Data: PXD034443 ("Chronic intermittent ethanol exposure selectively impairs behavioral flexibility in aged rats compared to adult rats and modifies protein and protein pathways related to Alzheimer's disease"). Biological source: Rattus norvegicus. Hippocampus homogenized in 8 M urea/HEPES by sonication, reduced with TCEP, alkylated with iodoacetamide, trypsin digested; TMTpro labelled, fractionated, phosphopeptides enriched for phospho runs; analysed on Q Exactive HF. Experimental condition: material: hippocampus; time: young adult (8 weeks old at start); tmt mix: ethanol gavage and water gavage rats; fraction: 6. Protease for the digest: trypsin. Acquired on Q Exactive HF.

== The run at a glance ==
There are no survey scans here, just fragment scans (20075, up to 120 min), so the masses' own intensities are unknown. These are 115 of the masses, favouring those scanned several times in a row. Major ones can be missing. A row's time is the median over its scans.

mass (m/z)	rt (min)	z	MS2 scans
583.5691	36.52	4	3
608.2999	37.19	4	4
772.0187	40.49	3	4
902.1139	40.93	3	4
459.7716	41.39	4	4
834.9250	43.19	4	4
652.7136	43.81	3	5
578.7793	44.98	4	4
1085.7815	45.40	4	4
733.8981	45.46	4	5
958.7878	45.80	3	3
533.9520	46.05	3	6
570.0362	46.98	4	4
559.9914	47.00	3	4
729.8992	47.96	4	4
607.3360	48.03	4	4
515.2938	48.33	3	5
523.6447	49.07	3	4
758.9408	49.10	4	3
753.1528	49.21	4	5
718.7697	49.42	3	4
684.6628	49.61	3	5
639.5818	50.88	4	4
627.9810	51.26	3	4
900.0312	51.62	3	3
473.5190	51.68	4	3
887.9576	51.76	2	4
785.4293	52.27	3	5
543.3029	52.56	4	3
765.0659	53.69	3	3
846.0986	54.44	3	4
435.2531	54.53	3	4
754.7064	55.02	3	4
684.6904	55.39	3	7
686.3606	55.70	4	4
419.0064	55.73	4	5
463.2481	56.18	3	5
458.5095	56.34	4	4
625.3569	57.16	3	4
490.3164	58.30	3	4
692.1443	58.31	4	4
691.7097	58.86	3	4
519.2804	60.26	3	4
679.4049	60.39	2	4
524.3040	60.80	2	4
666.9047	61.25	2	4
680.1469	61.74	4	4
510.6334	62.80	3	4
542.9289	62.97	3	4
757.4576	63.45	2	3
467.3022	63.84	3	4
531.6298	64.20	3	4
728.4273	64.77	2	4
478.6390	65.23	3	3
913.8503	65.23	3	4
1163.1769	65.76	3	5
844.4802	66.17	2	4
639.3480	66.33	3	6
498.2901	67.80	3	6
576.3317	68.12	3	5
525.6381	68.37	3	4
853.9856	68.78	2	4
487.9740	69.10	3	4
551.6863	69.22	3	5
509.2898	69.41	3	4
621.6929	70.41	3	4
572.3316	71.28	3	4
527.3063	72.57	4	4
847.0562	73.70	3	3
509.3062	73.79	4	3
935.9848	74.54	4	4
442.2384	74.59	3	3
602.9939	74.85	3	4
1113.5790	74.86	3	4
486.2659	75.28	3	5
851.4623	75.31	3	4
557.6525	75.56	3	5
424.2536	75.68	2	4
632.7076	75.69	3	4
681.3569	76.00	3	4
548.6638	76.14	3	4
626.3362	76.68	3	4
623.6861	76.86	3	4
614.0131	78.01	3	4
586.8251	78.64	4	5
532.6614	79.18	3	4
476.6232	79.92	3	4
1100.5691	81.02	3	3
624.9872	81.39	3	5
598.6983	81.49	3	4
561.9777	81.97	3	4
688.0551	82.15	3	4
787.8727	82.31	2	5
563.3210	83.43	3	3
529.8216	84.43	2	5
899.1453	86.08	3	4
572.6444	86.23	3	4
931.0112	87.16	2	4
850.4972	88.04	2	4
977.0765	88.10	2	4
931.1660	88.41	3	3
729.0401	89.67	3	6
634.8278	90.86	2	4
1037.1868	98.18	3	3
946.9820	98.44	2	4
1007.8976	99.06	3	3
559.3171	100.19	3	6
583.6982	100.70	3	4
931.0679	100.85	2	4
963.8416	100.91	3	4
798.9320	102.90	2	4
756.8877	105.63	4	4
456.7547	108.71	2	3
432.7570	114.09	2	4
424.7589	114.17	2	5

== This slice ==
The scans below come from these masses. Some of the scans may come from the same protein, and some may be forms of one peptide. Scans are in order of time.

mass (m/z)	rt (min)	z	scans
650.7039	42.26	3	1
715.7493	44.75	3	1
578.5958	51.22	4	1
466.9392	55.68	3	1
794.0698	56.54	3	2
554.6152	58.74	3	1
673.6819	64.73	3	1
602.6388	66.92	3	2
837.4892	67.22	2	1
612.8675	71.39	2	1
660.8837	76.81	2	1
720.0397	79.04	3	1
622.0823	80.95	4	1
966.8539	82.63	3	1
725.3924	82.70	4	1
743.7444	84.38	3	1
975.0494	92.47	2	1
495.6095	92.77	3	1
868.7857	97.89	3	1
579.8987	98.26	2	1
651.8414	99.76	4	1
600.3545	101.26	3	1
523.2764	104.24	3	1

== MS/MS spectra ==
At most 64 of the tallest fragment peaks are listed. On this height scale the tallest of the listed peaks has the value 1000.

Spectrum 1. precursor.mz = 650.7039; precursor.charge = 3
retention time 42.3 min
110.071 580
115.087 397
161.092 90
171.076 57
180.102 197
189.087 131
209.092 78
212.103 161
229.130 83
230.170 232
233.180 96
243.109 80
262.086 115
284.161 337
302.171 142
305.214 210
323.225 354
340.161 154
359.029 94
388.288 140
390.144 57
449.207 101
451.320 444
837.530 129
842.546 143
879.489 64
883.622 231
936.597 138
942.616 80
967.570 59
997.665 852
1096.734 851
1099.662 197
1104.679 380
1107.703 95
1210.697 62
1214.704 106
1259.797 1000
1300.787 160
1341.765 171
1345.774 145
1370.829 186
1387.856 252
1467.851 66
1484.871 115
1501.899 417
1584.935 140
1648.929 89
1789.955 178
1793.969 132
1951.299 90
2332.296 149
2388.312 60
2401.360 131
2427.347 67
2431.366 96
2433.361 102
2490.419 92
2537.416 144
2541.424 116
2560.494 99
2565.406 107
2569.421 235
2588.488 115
Candidate: TSLM[+15.9949]NQYVNK[+304.2071]K[+304.2071]
Assignment confidence: firm
From: Ras-related protein Rab-7a (Rab7a, P09527)
What each peak is:
m/z 1259.80: y5
m/z 997.67: y3
m/z 1096.73: y4
m/z 451.32: y1
m/z 1501.90: y7
m/z 284.16: b3-H2O
m/z 1387.86: y6
m/z 883.62: y2
m/z 305.21: tag ion
m/z 1370.83: y6-NH3
m/z 302.17: b3
m/z 1584.94: y8-CH4SO
m/z 189.09: b2
m/z 262.09: int. M[+15.9949]N
m/z 1484.87: y7-NH3
m/z 449.21: b4
m/z 161.09: a2
m/z 1648.93: y8
m/z 243.11: int. NQ
m/z 390.14: int. M[+15.9949]NQ
m/z 171.08: b2-H2O

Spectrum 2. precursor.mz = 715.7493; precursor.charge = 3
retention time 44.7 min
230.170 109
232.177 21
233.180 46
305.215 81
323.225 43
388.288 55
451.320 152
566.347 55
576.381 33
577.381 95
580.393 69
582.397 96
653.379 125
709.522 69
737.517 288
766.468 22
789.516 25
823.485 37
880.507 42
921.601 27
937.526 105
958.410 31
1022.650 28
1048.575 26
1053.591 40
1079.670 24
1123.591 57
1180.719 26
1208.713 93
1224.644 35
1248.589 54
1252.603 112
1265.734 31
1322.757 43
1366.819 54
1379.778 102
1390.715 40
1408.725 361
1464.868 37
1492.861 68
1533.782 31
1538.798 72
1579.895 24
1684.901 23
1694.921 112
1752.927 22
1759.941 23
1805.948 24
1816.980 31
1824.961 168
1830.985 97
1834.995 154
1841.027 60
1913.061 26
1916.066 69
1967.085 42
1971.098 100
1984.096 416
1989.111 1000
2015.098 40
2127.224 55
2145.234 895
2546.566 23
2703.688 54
Candidate: [+304.2071]-K[+304.2071]PSTGEGGGLSDK[+304.2071]
Assignment confidence: firm
From: CD99 antigen-like protein 2 (Cd99l2, Q8R1R5)
What each peak is:
m/z 2145.23: precursor
m/z 1408.73: y12
m/z 737.52: b1
m/z 451.32: y1
m/z 653.38: y3
m/z 1694.92: b12
m/z 937.53: y7
m/z 1379.78: b9
m/z 1208.71: b6
m/z 305.22: tag ion
m/z 709.52: a1
m/z 1492.86: b10
m/z 1123.59: y9
m/z 566.35: y2
m/z 1322.76: b8
m/z 880.51: y6
m/z 1390.72: y12-H2O
m/z 823.49: y5
m/z 1464.87: a10
m/z 1224.64: y10
m/z 1265.73: b7
m/z 1022.65: b4
m/z 921.60: b3
m/z 1180.72: a6
m/z 1079.67: b5
m/z 1579.90: b11
m/z 766.47: y4

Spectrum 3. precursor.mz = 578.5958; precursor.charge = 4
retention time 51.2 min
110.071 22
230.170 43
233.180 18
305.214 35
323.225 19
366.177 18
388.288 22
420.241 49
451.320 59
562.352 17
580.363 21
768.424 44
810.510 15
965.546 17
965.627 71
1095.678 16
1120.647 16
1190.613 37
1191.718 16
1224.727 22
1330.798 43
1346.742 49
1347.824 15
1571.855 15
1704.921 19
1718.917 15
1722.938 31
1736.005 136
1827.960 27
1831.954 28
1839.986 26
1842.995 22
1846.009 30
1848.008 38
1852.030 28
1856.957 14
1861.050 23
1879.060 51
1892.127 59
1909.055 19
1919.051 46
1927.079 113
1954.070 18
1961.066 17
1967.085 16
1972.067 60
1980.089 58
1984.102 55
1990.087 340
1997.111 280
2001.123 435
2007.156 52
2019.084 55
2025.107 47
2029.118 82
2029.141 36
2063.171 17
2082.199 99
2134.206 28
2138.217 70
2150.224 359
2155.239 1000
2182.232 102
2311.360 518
Candidate: [+304.2071]-DLK[+304.2071]PERPVGMEK[+304.2071]
Assignment confidence: good
From: Cation-independent mannose-6-phosphate receptor (Igf2r, G3V824)
What each peak is:
m/z 2311.36: precursor
m/z 965.63: b3
m/z 451.32: y1
m/z 1892.13: y11
m/z 1346.74: y9
m/z 420.24: b1
m/z 768.42: y4
m/z 1330.80: b6-NH3
m/z 305.21: tag ion
m/z 1861.05: b11
m/z 580.36: y2
m/z 562.35: y2-H2O
m/z 1191.72: b5
m/z 1120.65: y7
m/z 1347.82: b6

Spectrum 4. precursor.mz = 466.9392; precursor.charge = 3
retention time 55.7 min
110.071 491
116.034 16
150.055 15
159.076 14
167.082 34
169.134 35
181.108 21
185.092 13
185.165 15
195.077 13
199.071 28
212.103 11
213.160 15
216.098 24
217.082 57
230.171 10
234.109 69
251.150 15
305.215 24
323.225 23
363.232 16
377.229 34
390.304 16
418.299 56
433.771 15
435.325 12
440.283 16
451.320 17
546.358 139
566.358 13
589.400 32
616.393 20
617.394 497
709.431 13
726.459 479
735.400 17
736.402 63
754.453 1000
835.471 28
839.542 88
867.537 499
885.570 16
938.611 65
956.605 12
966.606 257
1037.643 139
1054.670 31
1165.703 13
Candidate: [+304.2071]-LQAHLVAQTN
Assignment confidence: firm
From: Myc box-dependent-interacting protein 1 (Bin1, O08839)
What each peak is:
m/z 754.45: b4
m/z 867.54: b5
m/z 617.39: b3
m/z 110.07: H immonium
m/z 726.46: a4
m/z 966.61: b6
m/z 1037.64: b7
m/z 546.36: b2
m/z 839.54: a5
m/z 234.11: y2
m/z 938.61: a6
m/z 217.08: y2-NH3
m/z 418.30: b1
m/z 589.40: a3
m/z 305.22: tag ion
m/z 216.10: y2-H2O
m/z 116.03: y1-NH3
m/z 390.30: a1
m/z 251.15: int. HL
m/z 213.16: int. LV
m/z 185.17: int. LV-CO
m/z 1165.70: b8

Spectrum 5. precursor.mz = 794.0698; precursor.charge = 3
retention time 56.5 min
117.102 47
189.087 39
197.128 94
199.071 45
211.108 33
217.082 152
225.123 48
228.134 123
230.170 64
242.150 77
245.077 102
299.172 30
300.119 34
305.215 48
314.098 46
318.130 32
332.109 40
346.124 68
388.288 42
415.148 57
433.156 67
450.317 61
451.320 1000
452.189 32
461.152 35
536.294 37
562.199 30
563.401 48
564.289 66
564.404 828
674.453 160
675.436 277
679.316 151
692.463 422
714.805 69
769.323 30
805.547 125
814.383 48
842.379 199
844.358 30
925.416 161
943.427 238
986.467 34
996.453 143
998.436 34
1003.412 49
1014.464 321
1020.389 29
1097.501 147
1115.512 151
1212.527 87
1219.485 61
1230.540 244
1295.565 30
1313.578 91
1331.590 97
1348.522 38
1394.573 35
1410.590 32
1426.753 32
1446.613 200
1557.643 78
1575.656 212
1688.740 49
Candidate: VQAQHDYTATDTDELQLK[+304.2071]
Assignment confidence: firm
From: Myc box-dependent-interacting protein 1 (Bin1, O08839)
What each peak is:
m/z 451.32: y1
m/z 564.40: y2
m/z 692.46: y3
m/z 1014.46: b9
m/z 675.44: y3-NH3
m/z 1230.54: b11
m/z 943.43: b8
m/z 1575.66: b14
m/z 1446.61: b13
m/z 842.38: b7
m/z 925.42: b8-H2O
m/z 674.45: y3-H2O
m/z 217.08: int. TD
m/z 1115.51: b10
m/z 679.32: b6
m/z 1097.50: b10-H2O
m/z 996.45: b9-H2O
m/z 805.55: y4
m/z 228.13: b2
m/z 245.08: int. DE
m/z 1331.59: b12
m/z 1313.58: b12-H2O
m/z 1212.53: b11-H2O
m/z 1557.64: b14-H2O
m/z 242.15: int. LQ
m/z 714.81: b13-H2O 2+
m/z 346.12: int. TDE
m/z 433.16: int. TDTD
m/z 564.29: b5
m/z 1688.74: b15
m/z 814.38: a7
m/z 305.22: tag ion
m/z 314.10: int. DTD-H2O
m/z 199.07: int. TD-H2O
m/z 332.11: int. DTD
m/z 189.09: int. TD-CO
m/z 536.29: a5
m/z 461.15: int. DTDE
m/z 300.12: int. TDT-H2O
m/z 986.47: a9
m/z 211.11: b2-NH3
m/z 452.19: int. AQHD
m/z 318.13: int. TDT
m/z 299.17: b3

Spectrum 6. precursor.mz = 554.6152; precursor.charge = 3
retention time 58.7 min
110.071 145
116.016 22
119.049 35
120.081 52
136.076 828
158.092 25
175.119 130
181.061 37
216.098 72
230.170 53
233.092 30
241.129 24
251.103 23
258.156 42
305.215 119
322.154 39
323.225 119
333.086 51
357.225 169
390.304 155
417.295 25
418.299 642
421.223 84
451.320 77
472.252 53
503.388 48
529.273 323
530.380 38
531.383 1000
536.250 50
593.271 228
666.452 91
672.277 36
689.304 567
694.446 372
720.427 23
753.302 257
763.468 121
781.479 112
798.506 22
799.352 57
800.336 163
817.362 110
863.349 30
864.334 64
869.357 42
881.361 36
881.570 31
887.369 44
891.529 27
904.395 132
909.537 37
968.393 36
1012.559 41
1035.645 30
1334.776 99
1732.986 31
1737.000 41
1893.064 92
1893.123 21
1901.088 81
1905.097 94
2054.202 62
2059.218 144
Candidate: [+304.2071]-ILYSQC[+57.0215]GDVM[+15.9949]R
Assignment confidence: firm
From: Myosin light polypeptide 6 (Myl6, Q64119)
What each peak is:
m/z 531.38: b2
m/z 136.08: Y immonium
m/z 418.30: b1
m/z 689.30: y6-CH4SO
m/z 694.45: b3
m/z 529.27: y5-CH4SO
m/z 753.30: y6
m/z 593.27: y5
m/z 357.23: y3-CH4SO
m/z 390.30: a1
m/z 904.40: y8-CH4SO
m/z 175.12: y1
m/z 763.47: b4-H2O
m/z 305.22: tag ion
m/z 781.48: b4
m/z 817.36: y7-CH4SO
m/z 666.45: a3
m/z 421.22: y3
m/z 216.10: int. SQ
m/z 864.33: y7-NH3
m/z 472.25: y4-CH4SO
m/z 333.09: int. C[+57.0215]GD
m/z 536.25: y4
m/z 503.39: a2
m/z 258.16: y2-CH4SO
m/z 322.15: y2
m/z 909.54: b5
m/z 881.36: y7
m/z 968.39: y8
m/z 863.35: y7-H2O
m/z 233.09: int. YS-H2O
m/z 891.53: b5-H2O
m/z 158.09: y1-NH3
m/z 251.10: int. YS

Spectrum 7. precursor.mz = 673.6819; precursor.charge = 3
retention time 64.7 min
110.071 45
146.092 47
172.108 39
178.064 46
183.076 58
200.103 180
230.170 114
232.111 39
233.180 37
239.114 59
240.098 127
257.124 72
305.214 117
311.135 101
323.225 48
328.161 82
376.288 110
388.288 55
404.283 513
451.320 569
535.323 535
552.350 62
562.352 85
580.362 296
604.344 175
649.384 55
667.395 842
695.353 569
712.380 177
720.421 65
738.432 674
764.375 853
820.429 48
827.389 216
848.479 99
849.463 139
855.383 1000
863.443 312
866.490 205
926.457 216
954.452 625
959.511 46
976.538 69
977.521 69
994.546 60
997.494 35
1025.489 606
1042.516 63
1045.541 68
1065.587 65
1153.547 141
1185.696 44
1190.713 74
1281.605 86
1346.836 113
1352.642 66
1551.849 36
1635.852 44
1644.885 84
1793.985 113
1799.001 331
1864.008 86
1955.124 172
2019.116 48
Candidate: [+304.2071]-VMC[+57.0215]C[+57.0215]VAQQASEK[+304.2071]
Assignment confidence: firm
From: Tubulin-specific chaperone D (Tbcd, A0A8I5ZJB6)
What each peak is:
m/z 855.38: b4
m/z 667.40: y3
m/z 738.43: y4
m/z 954.45: b5
m/z 1025.49: b6
m/z 451.32: y1
m/z 695.35: b3
m/z 535.32: b2
m/z 404.28: b1
m/z 580.36: y2
m/z 827.39: a4
m/z 926.46: a5
m/z 866.49: y5
m/z 200.10: int. AQ
m/z 1153.55: b7
m/z 849.46: y5-NH3
m/z 305.21: tag ion
m/z 376.29: a1
m/z 848.48: y5-H2O
m/z 1281.61: b8
m/z 562.35: y2-H2O
m/z 328.16: int. AQQ
m/z 257.12: int. QQ
m/z 977.52: y6-NH3
m/z 976.54: y6-H2O
m/z 1352.64: b9
m/z 1065.59: y7
m/z 720.42: y4-H2O
m/z 994.55: y6
m/z 649.38: y3-H2O
m/z 172.11: int. AQ-CO
m/z 997.49: a6

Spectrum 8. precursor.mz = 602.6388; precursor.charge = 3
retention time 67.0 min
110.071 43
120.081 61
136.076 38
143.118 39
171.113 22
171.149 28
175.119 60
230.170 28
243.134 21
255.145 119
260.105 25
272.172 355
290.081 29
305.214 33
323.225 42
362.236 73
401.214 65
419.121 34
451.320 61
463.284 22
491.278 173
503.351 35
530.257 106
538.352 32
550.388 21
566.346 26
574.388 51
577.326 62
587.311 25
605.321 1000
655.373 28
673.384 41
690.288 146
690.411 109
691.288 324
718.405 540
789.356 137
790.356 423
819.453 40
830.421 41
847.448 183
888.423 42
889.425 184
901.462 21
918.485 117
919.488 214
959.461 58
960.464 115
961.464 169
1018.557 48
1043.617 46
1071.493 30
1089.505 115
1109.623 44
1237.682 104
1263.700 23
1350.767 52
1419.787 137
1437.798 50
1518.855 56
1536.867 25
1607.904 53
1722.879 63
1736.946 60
Candidate: [+304.2071]-GENLEAVVC[+57.0215]EEPR
Assignment confidence: firm
From: CD99 antigen-like protein 2 (Cd99l2, Q8R1R5)
What each peak is:
m/z 605.32: b3
m/z 718.41: b4
m/z 272.17: y2
m/z 847.45: b5
m/z 491.28: b2
m/z 690.29: y5
m/z 789.36: y6
m/z 255.15: y2-NH3
m/z 918.49: b6
m/z 690.41: a4
m/z 530.26: y4
m/z 362.24: b1
m/z 401.21: y3
m/z 577.33: a3
m/z 175.12: y1
m/z 959.46: y8
m/z 888.42: y7
m/z 830.42: b5-NH3
m/z 819.45: a5
m/z 143.12: int. AV-CO
m/z 419.12: int. C[+57.0215]EE
m/z 305.21: tag ion
m/z 290.08: int. C[+57.0215]E
m/z 587.31: b3-H2O
m/z 260.11: int. VC[+57.0215]
m/z 463.28: a2
m/z 171.11: int. AV
m/z 901.46: b6-NH3
m/z 243.13: int. LE

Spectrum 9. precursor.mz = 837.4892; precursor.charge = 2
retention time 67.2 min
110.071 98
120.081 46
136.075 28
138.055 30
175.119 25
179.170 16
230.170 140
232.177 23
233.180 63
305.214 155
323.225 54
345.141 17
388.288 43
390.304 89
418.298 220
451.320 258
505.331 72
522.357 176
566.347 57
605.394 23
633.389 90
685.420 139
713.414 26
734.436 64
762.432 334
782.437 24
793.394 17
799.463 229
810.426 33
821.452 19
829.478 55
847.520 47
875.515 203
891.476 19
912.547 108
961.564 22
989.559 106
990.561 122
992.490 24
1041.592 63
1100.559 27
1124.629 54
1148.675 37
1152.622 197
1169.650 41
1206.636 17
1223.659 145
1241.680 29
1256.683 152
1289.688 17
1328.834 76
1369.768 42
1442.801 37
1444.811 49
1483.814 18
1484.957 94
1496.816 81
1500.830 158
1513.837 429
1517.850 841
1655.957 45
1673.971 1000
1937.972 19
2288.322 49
Candidate: [+304.2071]-LSQEINYAK[+304.2071]
Assignment confidence: firm
From: Vacuolar protein sorting 13 homolog D (Vps13d, A0A8I6GHP9)
What each peak is:
m/z 1673.97: precursor
m/z 762.43: b4
m/z 451.32: y1
m/z 799.46: y4
m/z 418.30: b1
m/z 875.52: b5
m/z 1152.62: b7
m/z 522.36: y2
m/z 305.21: tag ion
m/z 1256.68: y8
m/z 1223.66: b8
m/z 685.42: y3
m/z 990.56: b6 isotope
m/z 912.55: y5
m/z 989.56: b6
m/z 633.39: b3
m/z 390.30: a1
m/z 505.33: b2
m/z 734.44: a4
m/z 1041.59: y6
m/z 1124.63: a7
m/z 847.52: a5
m/z 1169.65: y7
m/z 136.08: Y immonium
m/z 782.44: y4-NH3
m/z 605.39: a3
m/z 961.56: a6
m/z 345.14: int. SQE
m/z 1206.64: b8-NH3

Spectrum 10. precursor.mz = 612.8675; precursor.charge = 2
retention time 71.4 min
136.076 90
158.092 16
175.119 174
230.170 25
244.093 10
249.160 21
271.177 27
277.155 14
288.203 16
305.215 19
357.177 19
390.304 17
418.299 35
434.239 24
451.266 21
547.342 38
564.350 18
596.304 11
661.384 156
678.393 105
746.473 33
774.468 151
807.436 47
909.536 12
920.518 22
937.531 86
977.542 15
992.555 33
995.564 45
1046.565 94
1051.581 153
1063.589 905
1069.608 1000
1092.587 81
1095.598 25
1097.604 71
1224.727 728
Candidate: [+304.2071]-IENIYLR
Assignment confidence: tentative
Runners-up: [+304.2071]-IENIYIR [tentative]
From: Long-chain-fatty-acid--CoA ligase 6 (Acsl6, P33124) (or a close relative)
What each peak is for the leading candidate:
m/z 1224.73: precursor
m/z 175.12: y1
m/z 661.38: b3
m/z 774.47: b4
m/z 678.39: y5
m/z 136.08: Y immonium
m/z 937.53: b5
m/z 807.44: y6
m/z 547.34: b2
m/z 418.30: b1
m/z 746.47: a4
m/z 271.18: y2-NH3
m/z 434.24: y3-NH3
m/z 451.27: y3
m/z 357.18: int. ENI
m/z 305.22: tag ion
m/z 564.35: y4
m/z 390.30: a1
m/z 288.20: y2
m/z 158.09: y1-NH3
m/z 909.54: a5

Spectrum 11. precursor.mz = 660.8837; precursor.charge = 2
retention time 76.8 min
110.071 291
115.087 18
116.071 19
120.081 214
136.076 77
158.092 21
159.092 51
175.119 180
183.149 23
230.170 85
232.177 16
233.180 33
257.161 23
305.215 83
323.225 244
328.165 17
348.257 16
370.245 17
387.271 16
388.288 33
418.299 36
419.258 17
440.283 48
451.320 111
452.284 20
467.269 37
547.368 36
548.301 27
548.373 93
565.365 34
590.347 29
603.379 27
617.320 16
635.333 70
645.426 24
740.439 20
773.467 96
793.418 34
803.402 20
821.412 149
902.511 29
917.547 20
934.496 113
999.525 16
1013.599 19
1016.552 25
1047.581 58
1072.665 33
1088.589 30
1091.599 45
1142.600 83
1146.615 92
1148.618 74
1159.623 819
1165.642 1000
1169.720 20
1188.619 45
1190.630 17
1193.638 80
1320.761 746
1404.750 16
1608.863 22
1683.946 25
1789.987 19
Candidate: [+304.2071]-NESWILVR
Assignment confidence: firm
From: RUS family member 1 (Rusf1, Q499P8)
What each peak is:
m/z 1320.76: precursor
m/z 175.12: y1
m/z 821.41: b4
m/z 934.50: b5
m/z 773.47: y6
m/z 305.22: tag ion
m/z 635.33: b3
m/z 1047.58: b6
m/z 159.09: W immonium
m/z 793.42: a4
m/z 902.51: y7
m/z 548.30: b2
m/z 257.16: y2-NH3
m/z 158.09: y1-NH3
m/z 803.40: b4-H2O
m/z 370.25: y3-NH3
m/z 419.26: b1
m/z 617.32: b3-H2O
m/z 387.27: y3

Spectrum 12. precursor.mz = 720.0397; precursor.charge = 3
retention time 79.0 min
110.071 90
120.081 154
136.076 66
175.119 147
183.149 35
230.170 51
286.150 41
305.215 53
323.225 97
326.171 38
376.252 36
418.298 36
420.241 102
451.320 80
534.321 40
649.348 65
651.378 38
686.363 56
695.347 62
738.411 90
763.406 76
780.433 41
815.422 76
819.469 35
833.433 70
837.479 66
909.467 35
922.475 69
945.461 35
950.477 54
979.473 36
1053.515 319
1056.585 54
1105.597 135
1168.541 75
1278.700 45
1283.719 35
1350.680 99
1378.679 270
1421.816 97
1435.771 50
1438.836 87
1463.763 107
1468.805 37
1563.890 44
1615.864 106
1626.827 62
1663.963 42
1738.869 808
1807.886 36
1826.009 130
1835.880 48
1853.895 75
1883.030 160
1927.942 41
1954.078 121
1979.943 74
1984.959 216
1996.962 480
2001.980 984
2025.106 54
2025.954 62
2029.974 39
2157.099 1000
Candidate: [+304.2071]-N[+0.9840]GFRPLDMNLYTQQR
Assignment confidence: firm
From: La ribonucleoprotein 4B (Larp4b, A0A8I6AUI4)
What each peak is:
m/z 1738.87: y14
m/z 1053.52: y8
m/z 1378.68: y11
m/z 120.08: F immonium
m/z 175.12: y1
m/z 1105.60: b7
m/z 1463.76: b10
m/z 420.24: b1
m/z 1350.68: b9
m/z 763.41: b4-NH3
m/z 1168.54: y9
m/z 922.48: y7
m/z 136.08: Y immonium
m/z 695.35: y5
m/z 1626.83: b11
m/z 305.22: tag ion
m/z 1435.77: a10
m/z 286.15: y2-NH3
m/z 780.43: b4
m/z 326.17: int. PLD

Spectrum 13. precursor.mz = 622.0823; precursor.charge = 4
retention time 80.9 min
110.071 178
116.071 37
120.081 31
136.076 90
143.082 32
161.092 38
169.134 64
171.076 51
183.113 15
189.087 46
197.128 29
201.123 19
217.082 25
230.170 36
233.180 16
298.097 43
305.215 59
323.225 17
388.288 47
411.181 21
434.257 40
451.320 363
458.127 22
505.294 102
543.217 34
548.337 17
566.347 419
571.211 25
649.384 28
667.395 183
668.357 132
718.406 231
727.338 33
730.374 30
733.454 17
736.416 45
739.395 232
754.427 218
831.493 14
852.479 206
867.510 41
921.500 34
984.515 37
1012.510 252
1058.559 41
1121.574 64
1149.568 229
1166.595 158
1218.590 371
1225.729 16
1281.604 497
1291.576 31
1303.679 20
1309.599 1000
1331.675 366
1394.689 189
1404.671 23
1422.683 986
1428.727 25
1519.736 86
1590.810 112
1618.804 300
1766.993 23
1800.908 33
Candidate: [+304.2071]-EAYALC[+57.0215]HC[+57.0215]LPVLSTDK[+304.2071]
Assignment confidence: firm
From: COP9 signalosome complex subunit 6 (Cops6, A0ABK0LM17)
What each peak is:
m/z 1309.60: b8
m/z 1422.68: b9
m/z 1281.60: a8
m/z 566.35: y2
m/z 451.32: y1
m/z 1618.80: b11
m/z 1012.51: b6
m/z 739.40: b4
m/z 1149.57: b7
m/z 754.43: y4
m/z 852.48: b5
m/z 1394.69: a9
m/z 667.40: y3
m/z 110.07: H immonium
m/z 668.36: b3
m/z 1590.81: a11
m/z 505.29: b2
m/z 136.08: Y immonium
m/z 1519.74: b10
m/z 169.13: int. PV-CO
m/z 1121.57: a7
m/z 305.22: tag ion
m/z 171.08: int. ST-H2O
m/z 189.09: int. ST
m/z 736.42: y4-H2O
m/z 298.10: int. C[+57.0215]H
m/z 867.51: y5
m/z 434.26: b1
m/z 161.09: int. ST-CO
m/z 984.52: a6
m/z 1800.91: b13-H2O
m/z 197.13: int. PV
m/z 649.38: y3-H2O
m/z 571.21: int. LC[+57.0215]HC[+57.0215]
m/z 217.08: int. TD
m/z 1404.67: b9-H2O
m/z 458.13: int. C[+57.0215]HC[+57.0215]
m/z 411.18: int. LC[+57.0215]H
m/z 201.12: int. LS
m/z 548.34: y2-H2O
m/z 183.11: int. LS-H2O

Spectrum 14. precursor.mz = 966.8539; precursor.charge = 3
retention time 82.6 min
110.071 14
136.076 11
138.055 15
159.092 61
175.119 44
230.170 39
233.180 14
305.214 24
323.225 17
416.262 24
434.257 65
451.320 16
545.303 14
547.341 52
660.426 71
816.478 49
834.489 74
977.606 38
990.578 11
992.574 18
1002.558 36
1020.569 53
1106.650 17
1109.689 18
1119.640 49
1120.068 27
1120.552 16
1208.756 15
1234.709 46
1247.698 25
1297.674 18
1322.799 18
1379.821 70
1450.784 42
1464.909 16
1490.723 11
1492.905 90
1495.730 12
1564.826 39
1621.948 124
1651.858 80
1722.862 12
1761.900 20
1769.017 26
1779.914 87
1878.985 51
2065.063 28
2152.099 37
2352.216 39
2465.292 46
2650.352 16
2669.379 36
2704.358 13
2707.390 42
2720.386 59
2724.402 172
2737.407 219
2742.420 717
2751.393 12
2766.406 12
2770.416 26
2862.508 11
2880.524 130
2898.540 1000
Candidate: [+304.2071]-ELLSSWVQSNSEQEK[+304.2071]EQLR
Assignment confidence: firm
From: Inter-alpha-trypsin inhibitor heavy chain 5 (Itih5, M0RAR2)
What each peak is:
m/z 2898.54: precursor
m/z 1779.91: y12
m/z 1651.86: y11
m/z 834.49: b5
m/z 660.43: b3
m/z 434.26: b1
m/z 159.09: W immonium
m/z 1020.57: b6
m/z 547.34: b2
m/z 1878.99: y13
m/z 1119.64: b7
m/z 816.48: b5-H2O
m/z 1234.71: y7
m/z 2465.29: y18
m/z 175.12: y1
m/z 1450.78: y9
m/z 2707.39: b18-NH3
m/z 2352.22: y17
m/z 1564.83: y10
m/z 977.61: y5
m/z 2152.10: y15
m/z 1002.56: b6-H2O
m/z 2065.06: y14
m/z 1120.07: y16 2+
m/z 1247.70: b8
m/z 416.26: y3
m/z 305.21: tag ion
m/z 1761.90: y12-H2O
m/z 992.57: a6
m/z 1297.67: b17-NH3 2+
m/z 1106.65: y6
m/z 545.30: y4

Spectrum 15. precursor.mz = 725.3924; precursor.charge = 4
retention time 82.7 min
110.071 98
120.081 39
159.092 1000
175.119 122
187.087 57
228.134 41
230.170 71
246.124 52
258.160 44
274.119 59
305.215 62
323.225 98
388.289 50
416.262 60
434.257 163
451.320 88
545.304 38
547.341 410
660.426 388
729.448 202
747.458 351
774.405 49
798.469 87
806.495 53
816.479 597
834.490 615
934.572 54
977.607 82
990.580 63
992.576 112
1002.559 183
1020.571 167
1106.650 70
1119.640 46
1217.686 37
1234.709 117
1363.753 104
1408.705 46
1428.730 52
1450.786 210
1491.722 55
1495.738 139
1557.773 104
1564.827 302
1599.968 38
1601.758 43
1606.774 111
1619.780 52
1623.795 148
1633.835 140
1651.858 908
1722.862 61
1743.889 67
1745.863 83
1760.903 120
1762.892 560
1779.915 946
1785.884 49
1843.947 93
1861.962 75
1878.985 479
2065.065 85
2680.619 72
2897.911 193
Same neutral mass as scan 14, at another charge and at about the same time. Recurring here: scan 14's y6, y7, y9, y10, y11, y12, y13 and y14.
Candidate: [+304.2071]-ELLSSWVQSNSEQEK[+304.2071]EQLR
Assignment confidence: firm
From: Inter-alpha-trypsin inhibitor heavy chain 5 (Itih5, M0RAR2)
What each peak is:
m/z 159.09: W immonium
m/z 1779.92: y12
m/z 1651.86: y11
m/z 834.49: b5
m/z 816.48: b5-H2O
m/z 1762.89: y12-NH3
m/z 1878.99: y13
m/z 547.34: b2
m/z 660.43: b3
m/z 747.46: b4
m/z 1564.83: y10
m/z 1450.79: y9
m/z 729.45: b4-H2O
m/z 1002.56: b6-H2O
m/z 1020.57: b6
m/z 434.26: b1
m/z 1633.84: y11-H2O
m/z 175.12: y1
m/z 1234.71: y7
m/z 992.58: a6
m/z 1363.75: y8
m/z 2065.07: y14
m/z 977.61: y5
m/z 1861.96: y13-NH3
m/z 1106.65: y6
m/z 305.22: tag ion
m/z 416.26: y3
m/z 274.12: int. SW
m/z 806.50: a5
m/z 246.12: int. SW-CO
m/z 774.41: y10-NH3 2+
m/z 1119.64: b7
m/z 228.13: int. VQ
m/z 545.30: y4
m/z 1217.69: y7-NH3

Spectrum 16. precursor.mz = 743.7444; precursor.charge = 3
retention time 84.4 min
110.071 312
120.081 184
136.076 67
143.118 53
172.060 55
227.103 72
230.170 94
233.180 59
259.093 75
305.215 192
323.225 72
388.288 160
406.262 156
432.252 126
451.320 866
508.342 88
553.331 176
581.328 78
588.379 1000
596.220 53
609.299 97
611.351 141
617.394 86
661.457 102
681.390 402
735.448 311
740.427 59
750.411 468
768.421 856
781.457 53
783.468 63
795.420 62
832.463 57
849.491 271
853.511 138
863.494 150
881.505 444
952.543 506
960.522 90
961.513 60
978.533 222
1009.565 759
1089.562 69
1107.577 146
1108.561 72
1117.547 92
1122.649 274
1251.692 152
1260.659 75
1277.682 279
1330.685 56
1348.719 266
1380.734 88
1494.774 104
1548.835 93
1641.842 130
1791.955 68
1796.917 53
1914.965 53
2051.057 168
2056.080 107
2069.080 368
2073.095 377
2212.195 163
Candidate: [+304.2071]-TFQSIAGLEENFHK[+304.2071]
Assignment confidence: firm
From: Myc box-dependent-interacting protein 1 (Bin1, O08839)
What each peak is:
m/z 588.38: y2
m/z 451.32: y1
m/z 768.42: b4
m/z 1009.57: b7
m/z 952.54: b6
m/z 750.41: b4-H2O
m/z 881.51: b5
m/z 681.39: b3
m/z 110.07: H immonium
m/z 735.45: y3
m/z 1277.68: y8
m/z 1122.65: b8
m/z 849.49: y4
m/z 1348.72: y9
m/z 978.53: y5
m/z 305.22: tag ion
m/z 120.08: F immonium
m/z 553.33: b2
m/z 406.26: b1
m/z 1251.69: b9
m/z 863.49: b5-H2O
m/z 1107.58: y6
m/z 853.51: a5
m/z 1641.84: b12
m/z 1494.77: b11
m/z 1548.84: y11
m/z 960.52: y5-H2O
m/z 1380.73: b10
m/z 1260.66: y8-NH3
m/z 259.09: int. EE
m/z 1089.56: y6-H2O
m/z 961.51: y5-NH3
m/z 740.43: a4
m/z 832.46: y4-NH3

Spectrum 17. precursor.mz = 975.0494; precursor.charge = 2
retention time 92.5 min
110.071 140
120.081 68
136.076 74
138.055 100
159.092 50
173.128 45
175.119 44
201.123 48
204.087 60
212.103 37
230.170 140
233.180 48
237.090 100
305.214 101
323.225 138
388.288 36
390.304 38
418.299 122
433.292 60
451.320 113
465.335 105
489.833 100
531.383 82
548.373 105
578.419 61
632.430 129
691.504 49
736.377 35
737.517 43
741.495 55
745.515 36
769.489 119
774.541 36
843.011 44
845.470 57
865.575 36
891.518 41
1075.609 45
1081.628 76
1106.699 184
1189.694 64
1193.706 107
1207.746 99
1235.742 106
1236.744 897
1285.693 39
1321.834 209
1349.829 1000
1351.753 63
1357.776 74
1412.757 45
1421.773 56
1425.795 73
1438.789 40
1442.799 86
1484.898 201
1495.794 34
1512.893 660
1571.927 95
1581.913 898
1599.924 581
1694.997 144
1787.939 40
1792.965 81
Candidate: [+304.2071]-K[+304.2071]QIEELYSISM
Assignment confidence: firm
From: Long-chain-fatty-acid--CoA ligase 6 (Acsl6, P33124)
What each peak is:
m/z 1349.83: b6
m/z 1581.91: b8-H2O
m/z 1236.74: b5
m/z 1512.89: b7
m/z 1599.92: b8
m/z 1321.83: a6
m/z 1484.90: a7
m/z 1695.00: b9-H2O
m/z 305.21: tag ion
m/z 237.09: y2
m/z 1571.93: a8
m/z 136.08: Y immonium
m/z 201.12: int. SI
m/z 173.13: int. SI-CO
m/z 737.52: b1
m/z 891.52: b10-H2O 2+
m/z 865.58: b2

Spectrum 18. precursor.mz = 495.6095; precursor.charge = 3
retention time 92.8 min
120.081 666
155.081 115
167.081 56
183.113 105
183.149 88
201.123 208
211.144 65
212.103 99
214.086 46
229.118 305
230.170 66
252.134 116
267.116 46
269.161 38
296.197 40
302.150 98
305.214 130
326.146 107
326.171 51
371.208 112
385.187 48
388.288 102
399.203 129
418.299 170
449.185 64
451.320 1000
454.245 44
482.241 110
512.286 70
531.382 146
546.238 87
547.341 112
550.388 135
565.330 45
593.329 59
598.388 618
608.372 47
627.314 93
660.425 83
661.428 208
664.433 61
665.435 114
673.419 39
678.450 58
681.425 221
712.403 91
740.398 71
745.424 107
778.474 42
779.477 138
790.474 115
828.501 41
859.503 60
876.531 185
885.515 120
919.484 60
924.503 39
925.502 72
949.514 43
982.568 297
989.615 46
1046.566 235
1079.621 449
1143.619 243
Candidate: LDLPPGFM[+15.9949]FK[+304.2071]
Assignment confidence: firm
From: Myc box-dependent-interacting protein 1 (Bin1, O08839)
What each peak is:
m/z 451.32: y1
m/z 120.08: F immonium
m/z 598.39: y2
m/z 1079.62: y7-CH4SO
m/z 229.12: b2
m/z 982.57: y6-CH4SO
m/z 1143.62: y7
m/z 1046.57: y6
m/z 681.43: y3-CH4SO
m/z 201.12: a2
m/z 305.21: tag ion
m/z 399.20: int. PPGF
m/z 885.52: y5-CH4SO
m/z 252.13: int. PPG
m/z 155.08: int. PG
m/z 745.42: y3
m/z 302.15: int. PGF
m/z 712.40: a7
m/z 183.15: int. LP-CO
m/z 546.24: int. PPGFM[+15.9949]
m/z 740.40: b7
m/z 211.14: int. LP
m/z 449.19: int. PGFM[+15.9949]
m/z 593.33: b6
m/z 326.17: int. DLP
m/z 565.33: a6
m/z 949.51: y5

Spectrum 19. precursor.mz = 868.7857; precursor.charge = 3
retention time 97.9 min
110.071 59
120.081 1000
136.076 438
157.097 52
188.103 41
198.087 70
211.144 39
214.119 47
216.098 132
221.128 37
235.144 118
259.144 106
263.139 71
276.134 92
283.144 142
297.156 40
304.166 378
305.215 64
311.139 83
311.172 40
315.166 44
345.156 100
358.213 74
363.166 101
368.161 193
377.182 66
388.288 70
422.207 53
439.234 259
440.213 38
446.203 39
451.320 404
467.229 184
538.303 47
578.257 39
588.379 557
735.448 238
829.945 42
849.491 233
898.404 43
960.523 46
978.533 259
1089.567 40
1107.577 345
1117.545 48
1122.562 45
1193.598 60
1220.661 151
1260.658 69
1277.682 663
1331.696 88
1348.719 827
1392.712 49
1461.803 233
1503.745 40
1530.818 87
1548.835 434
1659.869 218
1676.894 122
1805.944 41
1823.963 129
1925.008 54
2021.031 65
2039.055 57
Against scan 16, this peptide measures about 375.12 Da heavier. Recurring here: scan 16's y2, y3, y4, y5, y6, y8, y9 and y11.
Candidate: VGFYVNTFQSIAGLEENFHK[+304.2071]
Assignment confidence: firm
From: Myc box-dependent-interacting protein 1 (Bin1, O08839)
What each peak is:
m/z 120.08: F immonium
m/z 1348.72: y9
m/z 1277.68: y8
m/z 588.38: y2
m/z 136.08: Y immonium
m/z 1548.84: y11
m/z 451.32: y1
m/z 304.17: b3
m/z 1107.58: y6
m/z 439.23: a4
m/z 978.53: y5
m/z 735.45: y3
m/z 1461.80: y10
m/z 849.49: y4
m/z 1659.87: y12-NH3
m/z 368.16: int. GFY
m/z 467.23: b4
m/z 1220.66: y7
m/z 283.14: int. FY-CO
m/z 216.10: int. NT
m/z 1823.96: y13
m/z 1676.89: y12
m/z 235.14: int. YV-CO
m/z 363.17: int. NTF
m/z 345.16: int. NTF-H2O
m/z 276.13: int. FQ
m/z 1331.70: y9-NH3
m/z 1530.82: y11-H2O
m/z 311.14: int. FY
m/z 263.14: int. YV
m/z 198.09: int. NT-H2O
m/z 1260.66: y8-NH3
m/z 377.18: int. YVN
m/z 2021.03: y15-H2O
m/z 305.22: tag ion
m/z 110.07: H immonium
m/z 2039.06: y15
m/z 1925.01: y14
m/z 157.10: b2
m/z 214.12: int. VN
m/z 960.52: y5-H2O
m/z 315.17: int. VNT
m/z 829.95: y12-H2O 2+
m/z 188.10: int. NT-CO
m/z 1805.94: y13-H2O
m/z 1089.57: y6-H2O
m/z 297.16: int. VNT-H2O

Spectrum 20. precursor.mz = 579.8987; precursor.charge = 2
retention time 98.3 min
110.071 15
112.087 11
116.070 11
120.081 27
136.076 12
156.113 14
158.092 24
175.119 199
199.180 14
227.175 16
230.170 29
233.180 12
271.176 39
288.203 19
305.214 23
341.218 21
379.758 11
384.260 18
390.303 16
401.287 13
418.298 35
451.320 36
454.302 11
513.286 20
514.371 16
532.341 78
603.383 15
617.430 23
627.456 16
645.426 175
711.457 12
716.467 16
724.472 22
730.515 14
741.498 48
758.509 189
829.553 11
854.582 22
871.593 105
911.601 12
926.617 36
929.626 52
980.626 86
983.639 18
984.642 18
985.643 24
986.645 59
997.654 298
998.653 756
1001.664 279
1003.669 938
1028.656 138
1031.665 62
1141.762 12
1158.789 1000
Candidate: [+304.2071]-LNLLLLR
Assignment confidence: good
Runners-up: [+304.2071]-LNLILLR [speculative]
From: Vacuolar protein sorting 13 homolog D (Vps13d, A0A8I6GHP9)
What each peak is for the leading candidate:
m/z 1158.79: precursor
m/z 175.12: y1
m/z 758.51: b4
m/z 645.43: b3
m/z 871.59: b5
m/z 532.34: b2
m/z 741.50: y6
m/z 271.18: y2-NH3
m/z 418.30: b1
m/z 158.09: y1-NH3
m/z 305.21: tag ion
m/z 617.43: a3
m/z 724.47: y6-NH3
m/z 341.22: int. NLL
m/z 288.20: y2
m/z 384.26: y3-NH3
m/z 627.46: y5
m/z 514.37: y4
m/z 390.30: a1
m/z 730.52: a4
m/z 401.29: y3
m/z 112.09: R-NH3 immonium
m/z 454.30: int. NLLL

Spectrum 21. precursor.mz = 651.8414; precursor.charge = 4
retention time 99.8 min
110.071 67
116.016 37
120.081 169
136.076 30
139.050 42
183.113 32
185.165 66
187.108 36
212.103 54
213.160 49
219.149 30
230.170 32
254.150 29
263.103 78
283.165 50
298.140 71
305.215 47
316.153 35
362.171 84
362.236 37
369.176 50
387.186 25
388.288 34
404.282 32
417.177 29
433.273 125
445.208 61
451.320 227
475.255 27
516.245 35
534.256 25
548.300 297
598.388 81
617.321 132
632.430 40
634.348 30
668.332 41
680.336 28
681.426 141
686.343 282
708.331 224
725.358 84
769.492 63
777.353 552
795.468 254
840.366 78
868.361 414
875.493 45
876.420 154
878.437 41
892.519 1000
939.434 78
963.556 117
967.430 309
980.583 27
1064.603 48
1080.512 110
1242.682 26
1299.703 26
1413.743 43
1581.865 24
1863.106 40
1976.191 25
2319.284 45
Candidate: [+304.2071]-GADC[+57.0215]C[+57.0215]VLVFDVTAPNT[-18.0106]FK[+304.2071]
Assignment confidence: good
From: Ras-related protein Rab-7a (Rab7a, P09527)
What each peak is:
m/z 892.52: y5
m/z 868.36: b5
m/z 967.43: b6
m/z 548.30: b3
m/z 795.47: y4
m/z 451.32: y1
m/z 708.33: b4
m/z 120.08: F immonium
m/z 681.43: y3
m/z 433.27: b2
m/z 963.56: y6
m/z 1080.51: b7
m/z 362.17: int. VFD
m/z 598.39: y2
m/z 263.10: int. FD
m/z 939.43: a6
m/z 840.37: a5
m/z 298.14: int. DVT-H2O
m/z 185.17: int. VL-CO
m/z 212.10: int. PN
m/z 213.16: int. VL
m/z 1064.60: y7
m/z 305.22: tag ion
m/z 875.49: y5-NH3
m/z 362.24: b1
m/z 316.15: int. DVT
m/z 680.34: a4
m/z 475.26: int. LVFD
m/z 387.19: int. DVTA

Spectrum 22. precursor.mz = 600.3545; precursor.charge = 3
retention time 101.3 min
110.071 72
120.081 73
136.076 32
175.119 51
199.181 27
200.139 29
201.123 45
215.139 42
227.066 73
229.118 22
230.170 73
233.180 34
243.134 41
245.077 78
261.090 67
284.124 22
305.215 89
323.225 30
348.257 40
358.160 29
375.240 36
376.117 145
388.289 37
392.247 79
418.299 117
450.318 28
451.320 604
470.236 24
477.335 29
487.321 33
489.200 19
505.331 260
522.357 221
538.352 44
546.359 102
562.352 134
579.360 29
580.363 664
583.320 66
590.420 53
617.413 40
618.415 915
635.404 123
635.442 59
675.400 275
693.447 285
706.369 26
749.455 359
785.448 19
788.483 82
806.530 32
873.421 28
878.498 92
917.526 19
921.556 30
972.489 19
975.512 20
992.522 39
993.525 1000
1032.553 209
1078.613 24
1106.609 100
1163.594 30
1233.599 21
Candidate: [+304.2071]-SLLMEDLLEK[+304.2071]
Assignment confidence: firm
From: Vacuolar protein sorting 13 homolog D (Vps13d, A0A8I6GHP9)
What each peak is:
m/z 993.53: b6
m/z 618.42: b3
m/z 580.36: y2
m/z 451.32: y1
m/z 749.46: b4
m/z 693.45: y3
m/z 505.33: b2
m/z 376.12: int. MED
m/z 562.35: y2-H2O
m/z 1106.61: b7
m/z 878.50: b5
m/z 305.22: tag ion
m/z 392.25: b1
m/z 245.08: int. ED
m/z 227.07: int. ED-H2O
m/z 261.09: int. ME
m/z 590.42: a3
m/z 201.12: int. DL-CO
m/z 215.14: int. LE-CO
m/z 243.13: int. LE
m/z 487.32: b2-H2O
m/z 806.53: y4
m/z 921.56: y5
m/z 358.16: int. EDL
m/z 477.34: a2
m/z 1078.61: a7
m/z 229.12: int. DL
m/z 975.51: b6-H2O
m/z 489.20: int. LMED

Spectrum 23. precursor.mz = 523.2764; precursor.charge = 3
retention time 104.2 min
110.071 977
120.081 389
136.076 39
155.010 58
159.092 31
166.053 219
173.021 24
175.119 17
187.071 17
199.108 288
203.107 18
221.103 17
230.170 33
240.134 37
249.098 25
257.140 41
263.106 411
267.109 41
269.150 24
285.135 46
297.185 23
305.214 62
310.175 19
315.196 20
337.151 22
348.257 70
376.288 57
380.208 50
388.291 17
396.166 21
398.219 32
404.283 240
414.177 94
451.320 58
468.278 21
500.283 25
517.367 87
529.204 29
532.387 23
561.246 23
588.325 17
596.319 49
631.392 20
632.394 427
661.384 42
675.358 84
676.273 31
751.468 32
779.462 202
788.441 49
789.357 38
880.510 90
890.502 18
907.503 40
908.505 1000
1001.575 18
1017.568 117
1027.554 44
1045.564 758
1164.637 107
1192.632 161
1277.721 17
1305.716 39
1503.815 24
Candidate: [+304.2071]-VLDFEHFLPM[+15.9949]
Assignment confidence: firm
From: Myosin light polypeptide 6 (Myl6, Q64119)
What each peak is:
m/z 908.51: b5
m/z 110.07: H immonium
m/z 1045.56: b6
m/z 632.39: b3
m/z 263.11: y2
m/z 120.08: F immonium
m/z 199.11: y2-CH4SO
m/z 404.28: b1
m/z 166.05: y1
m/z 779.46: b4
m/z 1192.63: b7
m/z 1017.57: a6
m/z 1164.64: a7
m/z 414.18: int. FEH
m/z 880.51: a5
m/z 517.37: b2
m/z 305.21: tag ion
m/z 376.29: a1
m/z 596.32: y5-CH4SO
m/z 285.14: int. HF
m/z 1027.55: b6-H2O
m/z 257.14: int. HF-CO
m/z 267.11: int. EH
m/z 1305.72: b8
m/z 789.36: y6
m/z 751.47: a4
m/z 398.22: int. HFL
m/z 529.20: int. DFEH
m/z 249.10: int. EH-H2O
m/z 561.25: int. FEHF
m/z 396.17: int. FEH-H2O
m/z 890.50: b5-H2O
m/z 1277.72: a8

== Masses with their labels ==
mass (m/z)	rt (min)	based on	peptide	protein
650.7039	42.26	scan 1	TSLM[+15.9949]NQYVNK[+304.2071]K[+304.2071]	Rab7a
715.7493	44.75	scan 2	[+304.2071]-K[+304.2071]PSTGEGGGLSDK[+304.2071]	Cd99l2
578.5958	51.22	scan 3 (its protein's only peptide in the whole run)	[+304.2071]-DLK[+304.2071]PERPVGMEK[+304.2071]	Igf2r (rests on one peptide)
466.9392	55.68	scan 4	[+304.2071]-LQAHLVAQTN	Bin1
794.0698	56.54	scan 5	VQAQHDYTATDTDELQLK[+304.2071]	Bin1
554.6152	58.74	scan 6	[+304.2071]-ILYSQC[+57.0215]GDVM[+15.9949]R	Myl6
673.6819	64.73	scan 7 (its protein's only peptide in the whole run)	[+304.2071]-VMC[+57.0215]C[+57.0215]VAQQASEK[+304.2071]	Tbcd (rests on one peptide)
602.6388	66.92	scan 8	[+304.2071]-GENLEAVVC[+57.0215]EEPR	Cd99l2
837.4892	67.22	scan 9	[+304.2071]-LSQEINYAK[+304.2071]	Vps13d
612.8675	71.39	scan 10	[+304.2071]-IENIYLR (I or L uncertain)	Acsl6 (or a close relative)
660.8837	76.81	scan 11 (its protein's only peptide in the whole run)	[+304.2071]-NESWILVR	Rusf1 (rests on one peptide)
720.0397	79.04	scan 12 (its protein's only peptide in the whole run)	[+304.2071]-N[+0.9840]GFRPLDMNLYTQQR	Larp4b (rests on one peptide)
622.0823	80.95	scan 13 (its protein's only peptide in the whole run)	[+304.2071]-EAYALC[+57.0215]HC[+57.0215]LPVLSTDK[+304.2071]	Cops6 (rests on one peptide)
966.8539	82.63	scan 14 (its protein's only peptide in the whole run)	[+304.2071]-ELLSSWVQSNSEQEK[+304.2071]EQLR	Itih5 (rests on one peptide)
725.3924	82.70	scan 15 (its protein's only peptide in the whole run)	[+304.2071]-ELLSSWVQSNSEQEK[+304.2071]EQLR	Itih5 (rests on one peptide)
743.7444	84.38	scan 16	[+304.2071]-TFQSIAGLEENFHK[+304.2071]	Bin1
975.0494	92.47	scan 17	[+304.2071]-K[+304.2071]QIEELYSISM	Acsl6
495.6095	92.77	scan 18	LDLPPGFM[+15.9949]FK[+304.2071]	Bin1
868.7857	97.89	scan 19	VGFYVNTFQSIAGLEENFHK[+304.2071]	Bin1
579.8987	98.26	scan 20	[+304.2071]-LNLLLLR	Vps13d
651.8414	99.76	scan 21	[+304.2071]-GADC[+57.0215]C[+57.0215]VLVFDVTAPNT[-18.0106]FK[+304.2071]	Rab7a
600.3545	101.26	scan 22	[+304.2071]-SLLMEDLLEK[+304.2071]	Vps13d
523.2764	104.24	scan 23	[+304.2071]-VLDFEHFLPM[+15.9949]	Myl6

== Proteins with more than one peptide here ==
- Scans 1 and 21: 2 peptides of Ras-related protein Rab-7a (Rab7a, P09527). These scans cover residues 22-32 and 80-97 of its 207 residues.
- Scans 2 and 8: 2 peptides of CD99 antigen-like protein 2 (Cd99l2, Q8R1R5). These scans cover residues 110-122 and 203-215 of its 246 residues.
- Scans 4, 5, 16, 18 and 19: 5 peptides of Myc box-dependent-interacting protein 1 (Bin1, O08839). These scans cover residues 190-199, 235-254 and 510-537 of its 588 residues.
- Scans 6 and 23: 2 peptides of Myosin light polypeptide 6 (Myl6, Q64119). These scans cover residues 27-37 and 64-73 of its 151 residues.
- Scans 9, 20 and 22: 3 peptides of Vacuolar protein sorting 13 homolog D (Vps13d, A0A8I6GHP9). These scans cover residues 1175-1181, 1672-1681 and 4359-4367 of its 4390 residues.
- Scans 10 and 17: 2 peptides of Long-chain-fatty-acid--CoA ligase 6 (Acsl6, P33124). These scans cover residues 573-579 and 687-697 of its 697 residues. 1 of the peptides could also come from a close relative.